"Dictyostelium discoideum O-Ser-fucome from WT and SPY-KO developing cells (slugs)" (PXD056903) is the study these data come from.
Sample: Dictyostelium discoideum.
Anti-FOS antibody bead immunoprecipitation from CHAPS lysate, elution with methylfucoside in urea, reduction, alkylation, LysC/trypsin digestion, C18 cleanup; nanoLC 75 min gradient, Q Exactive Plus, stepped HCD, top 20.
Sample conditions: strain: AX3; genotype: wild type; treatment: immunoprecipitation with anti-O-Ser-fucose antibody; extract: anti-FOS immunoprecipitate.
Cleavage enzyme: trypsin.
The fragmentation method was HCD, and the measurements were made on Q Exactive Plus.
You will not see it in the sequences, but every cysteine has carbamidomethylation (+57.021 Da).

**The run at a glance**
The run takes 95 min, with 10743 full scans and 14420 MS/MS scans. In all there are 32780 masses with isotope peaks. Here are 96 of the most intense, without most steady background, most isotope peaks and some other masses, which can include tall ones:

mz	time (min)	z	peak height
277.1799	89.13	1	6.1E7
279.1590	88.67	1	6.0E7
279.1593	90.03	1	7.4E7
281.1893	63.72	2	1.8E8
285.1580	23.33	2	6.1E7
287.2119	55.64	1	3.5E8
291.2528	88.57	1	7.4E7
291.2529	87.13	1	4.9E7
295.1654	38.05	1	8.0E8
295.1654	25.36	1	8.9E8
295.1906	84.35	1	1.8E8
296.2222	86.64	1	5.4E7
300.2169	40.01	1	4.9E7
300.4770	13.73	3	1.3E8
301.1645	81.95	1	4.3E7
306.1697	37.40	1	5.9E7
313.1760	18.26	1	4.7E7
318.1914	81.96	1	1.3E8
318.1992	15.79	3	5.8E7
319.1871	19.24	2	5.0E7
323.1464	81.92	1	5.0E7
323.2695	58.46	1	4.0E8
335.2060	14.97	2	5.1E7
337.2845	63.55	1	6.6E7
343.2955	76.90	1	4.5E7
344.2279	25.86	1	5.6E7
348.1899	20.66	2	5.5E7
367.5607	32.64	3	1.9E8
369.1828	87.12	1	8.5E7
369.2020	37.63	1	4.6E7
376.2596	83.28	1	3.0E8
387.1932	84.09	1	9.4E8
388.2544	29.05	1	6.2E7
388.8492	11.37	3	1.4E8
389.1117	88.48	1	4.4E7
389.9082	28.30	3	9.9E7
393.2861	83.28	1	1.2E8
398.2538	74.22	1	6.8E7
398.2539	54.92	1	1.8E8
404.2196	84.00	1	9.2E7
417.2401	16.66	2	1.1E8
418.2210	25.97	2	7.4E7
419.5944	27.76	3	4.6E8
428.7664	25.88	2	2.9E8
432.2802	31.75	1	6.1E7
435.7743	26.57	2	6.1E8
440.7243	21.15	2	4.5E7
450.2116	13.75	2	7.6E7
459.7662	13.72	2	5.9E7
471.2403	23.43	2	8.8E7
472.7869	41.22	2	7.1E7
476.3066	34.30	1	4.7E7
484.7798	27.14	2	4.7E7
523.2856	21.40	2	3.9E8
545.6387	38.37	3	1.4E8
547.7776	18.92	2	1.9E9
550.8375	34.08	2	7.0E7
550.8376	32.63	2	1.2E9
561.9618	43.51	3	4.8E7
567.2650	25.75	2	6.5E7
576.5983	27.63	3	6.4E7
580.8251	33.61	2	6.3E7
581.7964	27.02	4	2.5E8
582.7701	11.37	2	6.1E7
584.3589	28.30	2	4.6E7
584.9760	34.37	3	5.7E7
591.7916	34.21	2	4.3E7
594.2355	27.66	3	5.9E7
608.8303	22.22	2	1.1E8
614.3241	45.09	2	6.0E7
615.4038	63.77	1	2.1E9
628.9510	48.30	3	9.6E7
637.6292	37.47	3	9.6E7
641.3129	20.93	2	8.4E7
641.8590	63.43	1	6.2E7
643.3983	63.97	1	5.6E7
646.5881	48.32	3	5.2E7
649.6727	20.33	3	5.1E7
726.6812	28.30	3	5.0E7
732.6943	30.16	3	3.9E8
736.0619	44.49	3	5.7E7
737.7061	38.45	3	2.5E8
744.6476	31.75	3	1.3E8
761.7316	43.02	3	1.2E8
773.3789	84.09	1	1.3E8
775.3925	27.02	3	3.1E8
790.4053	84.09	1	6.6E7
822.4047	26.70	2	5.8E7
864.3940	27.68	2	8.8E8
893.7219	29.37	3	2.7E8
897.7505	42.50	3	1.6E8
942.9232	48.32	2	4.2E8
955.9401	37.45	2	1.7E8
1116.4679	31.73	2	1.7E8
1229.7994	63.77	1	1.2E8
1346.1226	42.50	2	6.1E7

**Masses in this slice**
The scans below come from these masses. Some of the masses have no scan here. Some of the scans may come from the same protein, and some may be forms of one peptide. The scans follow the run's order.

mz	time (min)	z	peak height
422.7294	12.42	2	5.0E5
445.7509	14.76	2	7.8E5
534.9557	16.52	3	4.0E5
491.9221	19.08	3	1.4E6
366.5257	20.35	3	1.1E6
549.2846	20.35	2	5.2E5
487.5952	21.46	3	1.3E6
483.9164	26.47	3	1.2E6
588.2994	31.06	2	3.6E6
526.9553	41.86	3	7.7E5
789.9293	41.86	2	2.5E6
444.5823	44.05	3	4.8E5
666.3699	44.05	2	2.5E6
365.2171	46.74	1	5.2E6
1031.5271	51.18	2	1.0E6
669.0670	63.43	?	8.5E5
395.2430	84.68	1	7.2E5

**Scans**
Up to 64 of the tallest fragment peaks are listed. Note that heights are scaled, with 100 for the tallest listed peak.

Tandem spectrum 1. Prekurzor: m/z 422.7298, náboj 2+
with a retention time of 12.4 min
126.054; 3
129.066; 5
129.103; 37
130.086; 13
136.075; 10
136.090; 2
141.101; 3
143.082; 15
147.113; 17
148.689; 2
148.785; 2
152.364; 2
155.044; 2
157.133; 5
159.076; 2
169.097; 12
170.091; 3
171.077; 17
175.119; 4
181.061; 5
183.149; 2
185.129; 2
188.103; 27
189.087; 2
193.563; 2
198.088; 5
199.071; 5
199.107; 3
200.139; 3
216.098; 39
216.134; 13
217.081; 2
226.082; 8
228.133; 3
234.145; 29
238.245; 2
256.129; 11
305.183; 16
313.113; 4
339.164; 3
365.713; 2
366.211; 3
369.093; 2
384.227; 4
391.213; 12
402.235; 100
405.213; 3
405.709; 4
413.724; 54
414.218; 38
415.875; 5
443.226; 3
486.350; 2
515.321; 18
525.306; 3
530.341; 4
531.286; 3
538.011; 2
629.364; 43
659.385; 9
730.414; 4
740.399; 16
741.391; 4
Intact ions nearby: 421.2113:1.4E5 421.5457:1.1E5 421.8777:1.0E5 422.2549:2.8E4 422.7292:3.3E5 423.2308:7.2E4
Proposed peptide: NTNIPASK [very high]
Labelled peaks: 147.113 is y1 | 234.145 is y2 | 305.183 is y3 | 402.235 is y4 | 515.321 is y5 | 629.364 is y6 | 730.414 is y7 | 365.713 is y7²⁺ | 216.098 is b2 | 443.226 is b4 | 129.103 is y1-H2O | 130.086 is y1-NH3 | 216.134 is y2-H2O | 384.227 is y4-H2O | 198.088 is b2-H2O | 199.071 is b2-NH3 | 313.113 is b3-NH3 | 188.103 is a2 | 413.724 is p-H2O²⁺ | 414.218 is p-NH3²⁺ | 141.101 is int. PA-CO | 159.076 is int. AS | 169.097 is int. PA | 200.139 is int. NI-CO | 228.133 is int. NI | 256.129 is int. PAS

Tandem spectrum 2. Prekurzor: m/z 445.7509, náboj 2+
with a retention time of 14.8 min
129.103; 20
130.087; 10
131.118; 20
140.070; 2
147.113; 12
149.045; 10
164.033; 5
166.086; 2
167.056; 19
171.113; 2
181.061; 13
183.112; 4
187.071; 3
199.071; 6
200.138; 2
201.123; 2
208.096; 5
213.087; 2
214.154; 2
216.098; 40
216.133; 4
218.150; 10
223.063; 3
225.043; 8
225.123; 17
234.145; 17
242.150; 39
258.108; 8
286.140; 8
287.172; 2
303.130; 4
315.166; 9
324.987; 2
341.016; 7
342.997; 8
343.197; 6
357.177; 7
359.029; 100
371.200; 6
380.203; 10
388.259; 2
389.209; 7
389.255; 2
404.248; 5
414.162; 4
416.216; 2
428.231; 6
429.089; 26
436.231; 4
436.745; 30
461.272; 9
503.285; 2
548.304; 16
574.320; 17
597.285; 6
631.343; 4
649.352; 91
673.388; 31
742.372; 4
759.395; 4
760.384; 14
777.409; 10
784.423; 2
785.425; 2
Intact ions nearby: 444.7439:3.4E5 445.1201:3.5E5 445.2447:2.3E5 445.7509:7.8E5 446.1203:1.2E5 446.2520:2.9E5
Proposed peptide: IQTSGGLSK [very high]
Labelled peaks: 147.113 is y1 | 234.145 is y2 | 404.248 is y4 | 461.272 is y5 | 548.304 is y6 | 649.352 is y7 | 777.409 is y8 | 389.209 is y8²⁺ | 242.150 is b2 | 343.197 is b3 | 129.103 is y1-H2O | 130.087 is y1-NH3 | 216.133 is y2-H2O | 631.343 is y7-H2O | 759.395 is y8-H2O | 760.384 is y8-NH3 | 380.203 is y8-H2O²⁺ | 225.123 is b2-NH3 | 214.154 is a2 | 436.745 is p-H2O²⁺ | 171.113 is int. GL | 183.112 is int. LS-H2O | 201.123 is int. LS | 303.130 is int. TSGG
Another precursor seems to contribute: SQVADAVAK, 2+, precursor 444.74. Ions: 216.098 is b2 | 218.150 is y2 | 315.166 is b3 | 388.259 is y4 | 503.285 is y5 | 574.320 is y6 | 673.388 is y7 | 742.372 is b8

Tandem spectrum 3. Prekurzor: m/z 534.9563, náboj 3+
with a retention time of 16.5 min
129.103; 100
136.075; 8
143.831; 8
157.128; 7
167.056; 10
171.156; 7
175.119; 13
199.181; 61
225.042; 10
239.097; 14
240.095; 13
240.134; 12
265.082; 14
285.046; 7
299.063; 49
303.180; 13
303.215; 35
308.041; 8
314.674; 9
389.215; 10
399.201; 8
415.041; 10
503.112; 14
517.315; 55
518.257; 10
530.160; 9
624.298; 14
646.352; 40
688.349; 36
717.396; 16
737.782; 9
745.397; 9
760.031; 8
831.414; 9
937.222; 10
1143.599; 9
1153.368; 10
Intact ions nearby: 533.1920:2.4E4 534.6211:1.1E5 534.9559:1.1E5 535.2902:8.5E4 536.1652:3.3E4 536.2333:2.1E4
Proposed peptide: ILKESEANAEVDRK selected as M+1 [high]
Labelled peaks: 303.215 is y2 | 517.315 is y4 | 646.352 is y5 | 717.396 is y6 | 624.298 is y11²⁺ | 688.349 is y12²⁺ | 129.103 is y1-H2O | 314.674 is y5-H2O²⁺ | 199.181 is a2

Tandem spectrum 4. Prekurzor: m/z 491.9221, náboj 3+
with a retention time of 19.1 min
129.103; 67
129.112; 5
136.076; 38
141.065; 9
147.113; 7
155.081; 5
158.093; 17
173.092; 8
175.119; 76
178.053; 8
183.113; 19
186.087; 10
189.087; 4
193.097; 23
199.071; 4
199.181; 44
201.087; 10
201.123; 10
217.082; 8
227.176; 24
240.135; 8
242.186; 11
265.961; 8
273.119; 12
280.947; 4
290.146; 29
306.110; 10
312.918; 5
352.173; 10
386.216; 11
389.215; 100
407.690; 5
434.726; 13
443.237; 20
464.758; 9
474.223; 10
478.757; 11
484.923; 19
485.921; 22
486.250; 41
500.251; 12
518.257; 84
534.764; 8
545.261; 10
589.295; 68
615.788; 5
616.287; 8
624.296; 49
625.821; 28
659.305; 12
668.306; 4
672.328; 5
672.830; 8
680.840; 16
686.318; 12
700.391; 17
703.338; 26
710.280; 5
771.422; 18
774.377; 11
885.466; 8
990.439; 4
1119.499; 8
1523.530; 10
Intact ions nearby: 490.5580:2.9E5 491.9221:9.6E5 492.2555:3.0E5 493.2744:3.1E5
Proposed peptide: ILKESEANAEVDR [very high]
Labelled peaks: 175.119 is y1 | 290.146 is y2 | 389.215 is y3 | 518.257 is y4 | 589.295 is y5 | 703.338 is y6 | 352.173 is y6²⁺ | 774.377 is y7 | 1119.499 is y10 | 624.296 is y11²⁺ | 680.840 is y12²⁺ | 227.176 is b2 | 700.391 is b6 | 771.422 is b7 | 386.216 is b7²⁺ | 885.466 is b8 | 443.237 is b8²⁺ | 478.757 is b9²⁺ | 158.093 is y1-NH3 | 273.119 is y2-NH3 | 500.251 is y4-H2O | 686.318 is y6-NH3 | 615.788 is y11-NH3²⁺ | 672.328 is y12-NH3²⁺ | 434.726 is b8-NH3²⁺ | 534.764 is b10-NH3²⁺ | 199.181 is a2 | 485.921 is p-H2O³⁺ | 486.250 is p-NH3³⁺ | 173.092 is int. EA-CO | 186.087 is int. AN | 189.087 is int. ES-CO | 199.071 is int. ES-H2O | 201.087 is int. EA | 217.082 is int. ES | 242.186 is int. LK | 474.223 is int. KESE | 129.112 is immonium R

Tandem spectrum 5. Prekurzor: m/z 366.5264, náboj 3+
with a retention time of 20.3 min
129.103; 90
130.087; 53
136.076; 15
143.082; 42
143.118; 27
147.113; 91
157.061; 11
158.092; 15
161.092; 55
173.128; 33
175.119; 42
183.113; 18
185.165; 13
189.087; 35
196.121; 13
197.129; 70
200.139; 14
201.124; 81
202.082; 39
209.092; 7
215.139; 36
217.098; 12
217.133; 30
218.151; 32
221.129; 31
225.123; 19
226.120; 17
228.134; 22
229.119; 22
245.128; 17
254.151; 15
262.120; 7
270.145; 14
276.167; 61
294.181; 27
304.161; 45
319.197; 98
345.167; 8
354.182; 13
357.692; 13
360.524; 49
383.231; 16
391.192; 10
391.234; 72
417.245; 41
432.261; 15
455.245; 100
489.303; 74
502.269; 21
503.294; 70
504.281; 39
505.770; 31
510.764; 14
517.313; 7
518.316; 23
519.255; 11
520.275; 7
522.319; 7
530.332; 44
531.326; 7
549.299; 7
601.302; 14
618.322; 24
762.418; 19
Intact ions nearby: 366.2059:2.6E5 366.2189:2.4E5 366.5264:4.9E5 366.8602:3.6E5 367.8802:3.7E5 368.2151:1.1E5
Proposed peptide: STFNKEPFK [very high]
Labelled peaks: 147.113 is y1 | 294.181 is y2 | 391.234 is y3 | 196.121 is y3²⁺ | 520.275 is y4 | 762.418 is y6 | 455.245 is y7²⁺ | 505.770 is y8²⁺ | 189.087 is b2 | 129.103 is y1-H2O | 130.087 is y1-NH3 | 502.269 is y4-H2O | 345.167 is b6-H2O²⁺ | 161.092 is a2 | 360.524 is p-H2O³⁺ | 519.255 is int. FNKE

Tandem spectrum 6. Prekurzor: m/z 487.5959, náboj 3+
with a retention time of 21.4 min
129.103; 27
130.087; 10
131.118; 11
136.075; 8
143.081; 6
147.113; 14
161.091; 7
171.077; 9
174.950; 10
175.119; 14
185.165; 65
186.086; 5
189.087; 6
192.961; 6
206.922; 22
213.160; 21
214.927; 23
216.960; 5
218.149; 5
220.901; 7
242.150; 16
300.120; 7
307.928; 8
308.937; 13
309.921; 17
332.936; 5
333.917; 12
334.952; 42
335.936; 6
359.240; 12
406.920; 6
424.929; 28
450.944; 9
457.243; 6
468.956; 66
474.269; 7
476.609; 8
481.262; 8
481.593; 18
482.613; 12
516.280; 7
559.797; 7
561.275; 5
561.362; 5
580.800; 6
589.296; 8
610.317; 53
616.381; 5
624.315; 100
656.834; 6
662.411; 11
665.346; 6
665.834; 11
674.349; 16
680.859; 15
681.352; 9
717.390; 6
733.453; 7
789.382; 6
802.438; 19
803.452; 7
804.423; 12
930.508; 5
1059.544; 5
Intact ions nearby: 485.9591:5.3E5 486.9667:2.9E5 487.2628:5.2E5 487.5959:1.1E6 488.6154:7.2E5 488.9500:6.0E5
Relative to scan 2, this peptide measures about 570.28 Da heavier. Shared peaks include scan 2's b2. Shifted by that mass, divided by the ion's charge: scan 2's y1 to 717.390 (y6 here), y2 to 804.423 (y7 here), y8²⁺ to 674.349 (y13²⁺ here).
Proposed peptide: IQTSGGLSKDDIAR [very high]
Labelled peaks: 175.119 is y1 | 359.240 is y3 | 474.269 is y4 | 589.296 is y5 | 717.390 is y6 | 804.423 is y7 | 516.280 is y10²⁺ | 559.797 is y11²⁺ | 610.317 is y12²⁺ | 674.349 is y13²⁺ | 242.150 is b2 | 457.243 is y4-NH3 | 665.346 is y13-H2O²⁺ | 665.834 is y13-NH3²⁺ | 481.593 is p-H2O³⁺

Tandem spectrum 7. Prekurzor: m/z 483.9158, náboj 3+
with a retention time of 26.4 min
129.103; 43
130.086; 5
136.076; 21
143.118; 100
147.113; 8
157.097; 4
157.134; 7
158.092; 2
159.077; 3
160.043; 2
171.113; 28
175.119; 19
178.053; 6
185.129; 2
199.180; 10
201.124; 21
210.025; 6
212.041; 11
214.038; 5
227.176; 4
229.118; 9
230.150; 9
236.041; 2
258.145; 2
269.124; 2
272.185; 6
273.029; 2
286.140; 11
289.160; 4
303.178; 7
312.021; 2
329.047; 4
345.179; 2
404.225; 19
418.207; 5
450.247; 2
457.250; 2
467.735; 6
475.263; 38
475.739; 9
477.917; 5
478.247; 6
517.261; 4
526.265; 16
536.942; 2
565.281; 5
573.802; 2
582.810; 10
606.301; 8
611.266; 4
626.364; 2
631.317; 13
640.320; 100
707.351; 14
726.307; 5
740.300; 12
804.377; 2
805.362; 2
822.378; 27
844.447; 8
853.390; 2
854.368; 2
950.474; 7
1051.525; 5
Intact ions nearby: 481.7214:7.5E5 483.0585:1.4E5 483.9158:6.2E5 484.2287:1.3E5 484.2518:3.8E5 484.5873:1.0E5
Proposed peptide: GIDLTKDTMATQR [very high]
Labelled peaks: 175.119 is y1 | 303.178 is y2 | 404.225 is y3 | 475.263 is y4 | 606.301 is y5 | 707.351 is y6 | 822.378 is y7 | 950.474 is y8 | 475.739 is y8²⁺ | 1051.525 is y9 | 526.265 is y9²⁺ | 582.810 is y10²⁺ | 640.320 is y11²⁺ | 171.113 is b2 | 286.140 is b3 | 844.447 is b8 | 158.092 is y1-NH3 | 457.250 is y4-H2O | 517.261 is y9-H2O²⁺ | 573.802 is y10-H2O²⁺ | 631.317 is y11-H2O²⁺ | 565.281 is b11-H2O²⁺ | 143.118 is a2 | 258.145 is a3 | 477.917 is p-H2O³⁺ | 201.124 is int. ID-CO | 229.118 is int. ID | 230.150 is int. TK | 345.179 is int. TKD | 478.247 is p-H2O³⁺ iso1

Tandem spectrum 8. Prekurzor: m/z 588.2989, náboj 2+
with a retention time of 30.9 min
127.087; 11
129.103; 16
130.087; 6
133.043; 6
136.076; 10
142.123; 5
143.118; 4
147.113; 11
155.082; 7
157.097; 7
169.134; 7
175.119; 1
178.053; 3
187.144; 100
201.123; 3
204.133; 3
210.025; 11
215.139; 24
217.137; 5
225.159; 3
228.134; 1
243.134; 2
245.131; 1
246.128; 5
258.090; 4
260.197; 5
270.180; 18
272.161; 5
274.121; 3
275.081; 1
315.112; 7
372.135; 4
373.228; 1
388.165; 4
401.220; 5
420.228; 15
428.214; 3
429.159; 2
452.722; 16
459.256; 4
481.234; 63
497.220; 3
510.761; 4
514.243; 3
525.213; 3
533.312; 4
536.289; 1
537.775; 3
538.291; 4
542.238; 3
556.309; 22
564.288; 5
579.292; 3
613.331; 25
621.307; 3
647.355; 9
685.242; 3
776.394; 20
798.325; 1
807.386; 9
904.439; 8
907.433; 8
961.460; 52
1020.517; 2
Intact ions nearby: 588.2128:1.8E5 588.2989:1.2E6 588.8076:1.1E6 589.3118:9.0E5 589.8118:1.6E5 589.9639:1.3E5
Proposed peptide: TIGPCNICLK [very high]
Labelled peaks: 147.113 is y1 | 260.197 is y2 | 420.228 is y3 | 533.312 is y4 | 647.355 is y5 | 807.386 is y6 | 904.439 is y7 | 452.722 is y7²⁺ | 961.460 is y8 | 481.234 is y8²⁺ | 537.775 is y9²⁺ | 215.139 is b2 | 272.161 is b3 | 129.103 is y1-H2O | 130.087 is y1-NH3 | 187.144 is a2 | 579.292 is p-H2O²⁺ | 127.087 is int. GP-CO | 155.082 is int. GP | 228.134 is int. NI | 246.128 is int. IC-CO | 258.090 is int. PC | 274.121 is int. IC | 275.081 is int. CN | 315.112 is int. GPC | 372.135 is int. PCN | 388.165 is int. CNI | 429.159 is int. GPCN | 133.043 is immonium C(cam)

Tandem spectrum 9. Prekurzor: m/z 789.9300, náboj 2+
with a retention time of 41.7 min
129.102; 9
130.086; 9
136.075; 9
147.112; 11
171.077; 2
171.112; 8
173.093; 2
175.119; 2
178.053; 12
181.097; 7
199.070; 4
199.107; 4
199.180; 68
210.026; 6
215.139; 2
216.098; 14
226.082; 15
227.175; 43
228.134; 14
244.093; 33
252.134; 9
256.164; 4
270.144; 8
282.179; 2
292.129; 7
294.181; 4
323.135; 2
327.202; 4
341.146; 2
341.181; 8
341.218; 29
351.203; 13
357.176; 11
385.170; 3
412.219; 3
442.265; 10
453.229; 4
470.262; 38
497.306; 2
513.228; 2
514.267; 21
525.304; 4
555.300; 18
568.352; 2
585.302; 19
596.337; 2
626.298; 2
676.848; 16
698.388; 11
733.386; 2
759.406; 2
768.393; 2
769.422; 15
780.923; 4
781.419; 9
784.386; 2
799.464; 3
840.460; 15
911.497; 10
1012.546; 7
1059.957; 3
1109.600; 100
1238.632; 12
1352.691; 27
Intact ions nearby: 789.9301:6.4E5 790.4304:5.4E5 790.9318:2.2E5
Proposed peptide: IINEPTAAALAYGFK [very high]
Labelled peaks: 147.112 is y1 | 294.181 is y2 | 351.203 is y3 | 514.267 is y4 | 585.302 is y5 | 698.388 is y6 | 769.422 is y7 | 840.460 is y8 | 911.497 is y9 | 1012.546 is y10 | 1109.600 is y11 | 555.300 is y11²⁺ | 1238.632 is y12 | 1352.691 is y13 | 676.848 is y13²⁺ | 733.386 is y14²⁺ | 227.175 is b2 | 341.218 is b3 | 470.262 is b4 | 129.102 is y1-H2O | 130.086 is y1-NH3 | 412.219 is y8-NH3²⁺ | 453.229 is b4-NH3 | 199.180 is a2 | 442.265 is a4 | 780.923 is p-H2O²⁺ | 781.419 is p-NH3²⁺ | 171.112 is int. PT-CO | 173.093 is int. TA | 181.097 is int. PT-H2O | 199.107 is int. PT | 216.098 is int. NE-CO | 226.082 is int. NE-H2O | 228.134 is int. IN | 244.093 is int. NE | 252.134 is int. PTA-H2O | 256.164 is int. AAL | 270.144 is int. PTA | 292.129 is int. AYG | 323.135 is int. NEP-H2O | 327.202 is int. AAAL | 341.146 is int. NEP | 341.181 is int. PTAA | 357.176 is int. INE | 525.304 is int. PTAAAL | 136.075 is immonium Y

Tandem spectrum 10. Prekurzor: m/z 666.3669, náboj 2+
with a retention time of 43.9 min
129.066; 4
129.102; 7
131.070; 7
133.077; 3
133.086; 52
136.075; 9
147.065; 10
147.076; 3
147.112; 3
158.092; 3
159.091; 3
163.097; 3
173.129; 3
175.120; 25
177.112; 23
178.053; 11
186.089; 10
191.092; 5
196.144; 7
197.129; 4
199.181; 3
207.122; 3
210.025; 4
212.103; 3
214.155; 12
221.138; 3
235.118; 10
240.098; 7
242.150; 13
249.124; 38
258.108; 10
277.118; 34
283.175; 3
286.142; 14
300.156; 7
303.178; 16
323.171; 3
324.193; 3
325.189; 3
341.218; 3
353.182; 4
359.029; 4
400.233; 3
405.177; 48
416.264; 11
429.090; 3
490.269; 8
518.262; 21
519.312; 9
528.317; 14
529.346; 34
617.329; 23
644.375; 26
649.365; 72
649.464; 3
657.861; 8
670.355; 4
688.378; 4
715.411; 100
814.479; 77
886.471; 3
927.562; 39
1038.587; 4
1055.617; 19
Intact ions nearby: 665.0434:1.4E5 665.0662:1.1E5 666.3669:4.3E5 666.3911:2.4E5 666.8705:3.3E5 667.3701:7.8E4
Proposed peptide: FEQLVADLIQR [very high]
Labelled peaks: 175.120 is y1 | 303.178 is y2 | 416.264 is y3 | 529.346 is y4 | 644.375 is y5 | 715.411 is y6 | 814.479 is y7 | 927.562 is y8 | 1055.617 is y9 | 528.317 is y9²⁺ | 277.118 is b2 | 405.177 is b3 | 518.262 is b4 | 617.329 is b5 | 158.092 is y1-NH3 | 1038.587 is y9-NH3 | 519.312 is y9-H2O²⁺ | 670.355 is b6-H2O | 249.124 is a2 | 490.269 is a4 | 657.861 is p-NH3²⁺ | 214.155 is int. QL-CO | 240.098 is int. EQ-H2O | 242.150 is int. QL | 258.108 is int. EQ | 286.142 is int. VAD | 300.156 is int. ADL | 341.218 is int. QLV

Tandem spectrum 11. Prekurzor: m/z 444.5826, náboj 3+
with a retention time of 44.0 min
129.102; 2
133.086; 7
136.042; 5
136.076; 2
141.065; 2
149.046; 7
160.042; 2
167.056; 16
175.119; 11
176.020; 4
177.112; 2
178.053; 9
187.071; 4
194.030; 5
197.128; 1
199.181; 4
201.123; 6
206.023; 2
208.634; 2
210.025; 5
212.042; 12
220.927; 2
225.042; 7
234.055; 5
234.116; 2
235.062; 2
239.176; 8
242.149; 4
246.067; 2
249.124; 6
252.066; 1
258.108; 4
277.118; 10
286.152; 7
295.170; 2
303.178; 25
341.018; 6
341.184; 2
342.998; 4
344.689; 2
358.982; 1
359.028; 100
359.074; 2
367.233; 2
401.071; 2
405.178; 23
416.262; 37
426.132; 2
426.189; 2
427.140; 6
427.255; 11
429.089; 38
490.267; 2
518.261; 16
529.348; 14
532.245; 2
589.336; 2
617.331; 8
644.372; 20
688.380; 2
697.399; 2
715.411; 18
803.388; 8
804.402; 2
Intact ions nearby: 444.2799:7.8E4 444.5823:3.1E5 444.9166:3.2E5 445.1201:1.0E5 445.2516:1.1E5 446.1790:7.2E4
The same neutral mass as scan 10, at another charge and at about the same time. The peaks in common include that scan's b4, b5, y1, y2, y3, y4, y5 and y6.
Proposed peptide: FEQLVADLIQR [very high]
Labelled peaks: 175.119 is y1 | 303.178 is y2 | 416.262 is y3 | 208.634 is y3²⁺ | 529.348 is y4 | 644.372 is y5 | 715.411 is y6 | 277.118 is b2 | 405.178 is b3 | 518.261 is b4 | 617.331 is b5 | 803.388 is b7 | 286.152 is y2-NH3 | 697.399 is y6-H2O | 249.124 is a2 | 490.267 is a4 | 589.336 is a5

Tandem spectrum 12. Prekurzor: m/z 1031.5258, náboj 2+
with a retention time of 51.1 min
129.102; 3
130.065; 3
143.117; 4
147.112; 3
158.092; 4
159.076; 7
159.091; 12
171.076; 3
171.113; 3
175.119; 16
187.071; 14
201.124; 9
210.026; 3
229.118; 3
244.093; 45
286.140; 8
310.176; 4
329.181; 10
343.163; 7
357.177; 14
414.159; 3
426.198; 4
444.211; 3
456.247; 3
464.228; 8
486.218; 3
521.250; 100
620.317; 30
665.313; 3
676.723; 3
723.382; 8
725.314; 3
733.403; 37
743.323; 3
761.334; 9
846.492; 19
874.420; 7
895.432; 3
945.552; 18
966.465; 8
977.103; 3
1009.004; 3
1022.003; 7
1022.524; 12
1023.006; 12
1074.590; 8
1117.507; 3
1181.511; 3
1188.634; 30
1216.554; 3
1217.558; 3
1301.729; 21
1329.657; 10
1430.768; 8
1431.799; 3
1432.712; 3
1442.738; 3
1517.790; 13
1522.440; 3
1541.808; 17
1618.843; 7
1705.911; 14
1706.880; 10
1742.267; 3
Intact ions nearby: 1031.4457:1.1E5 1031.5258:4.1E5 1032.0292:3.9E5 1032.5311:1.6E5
Proposed peptide: DAGLSTSEINEVILVGGMTR [very high]
Labelled peaks: 175.119 is y1 | 464.228 is y4 | 521.250 is y5 | 620.317 is y6 | 733.403 is y7 | 846.492 is y8 | 945.552 is y9 | 1074.590 is y10 | 1188.634 is y11 | 1301.729 is y12 | 1430.768 is y13 | 1517.790 is y14 | 1618.843 is y15 | 1705.911 is y16 | 187.071 is b2 | 244.093 is b3 | 357.177 is b4 | 444.211 is b5 | 761.334 is b8 | 874.420 is b9 | 1117.507 is b11 | 1216.554 is b12 | 1329.657 is b13 | 1442.738 is b14 | 1541.808 is b15 | 158.092 is y1-NH3 | 426.198 is b5-H2O | 743.323 is b8-H2O | 159.076 is a2 | 329.181 is a4 | 1022.524 is p-H2O²⁺ | 1023.006 is p-NH3²⁺ | 143.117 is int. GL-CO | 171.113 is int. GL | 201.124 is int. LS | 229.118 is int. EV | 343.163 is int. NEV | 456.247 is int. INEV | 486.218 is int. EINE | 1217.558 is b12 iso1

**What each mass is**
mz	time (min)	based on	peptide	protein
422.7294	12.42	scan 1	NTNIPASK	mhsp70
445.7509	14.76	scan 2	IQTSGGLSK	mhsp70
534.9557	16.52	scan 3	ILKESEANAEVDRK selected as M+1	mhsp70
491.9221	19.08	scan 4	ILKESEANAEVDR	mhsp70
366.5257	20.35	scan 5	STFNKEPFK	mhsp70
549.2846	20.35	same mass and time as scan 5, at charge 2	STFNKEPFK	mhsp70
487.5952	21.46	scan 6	IQTSGGLSKDDIAR	mhsp70
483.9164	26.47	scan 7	GIDLTKDTMATQR	mhsp70
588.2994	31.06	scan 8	TIGPCNICLK	mhsp70
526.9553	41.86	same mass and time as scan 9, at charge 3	IINEPTAAALAYGFK	mhsp70
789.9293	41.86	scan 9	IINEPTAAALAYGFK	mhsp70
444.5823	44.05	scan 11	FEQLVADLIQR	mhsp70
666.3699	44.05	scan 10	FEQLVADLIQR	mhsp70
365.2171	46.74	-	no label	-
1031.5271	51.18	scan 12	DAGLSTSEINEVILVGGMTR	mhsp70
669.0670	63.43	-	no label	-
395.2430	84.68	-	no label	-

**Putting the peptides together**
- Scans 1, 2, 3, 4, 5, 6, 7, 8, 9, 10, 11 and 12: 11 peptides of Heat shock 70 kDa protein, mitochondrial (mhsp70, Q8I0H7). These scans cover residues 196-210, 272-284, 328-368, 378-386, 438-445 and 524-551 of its 658 residues.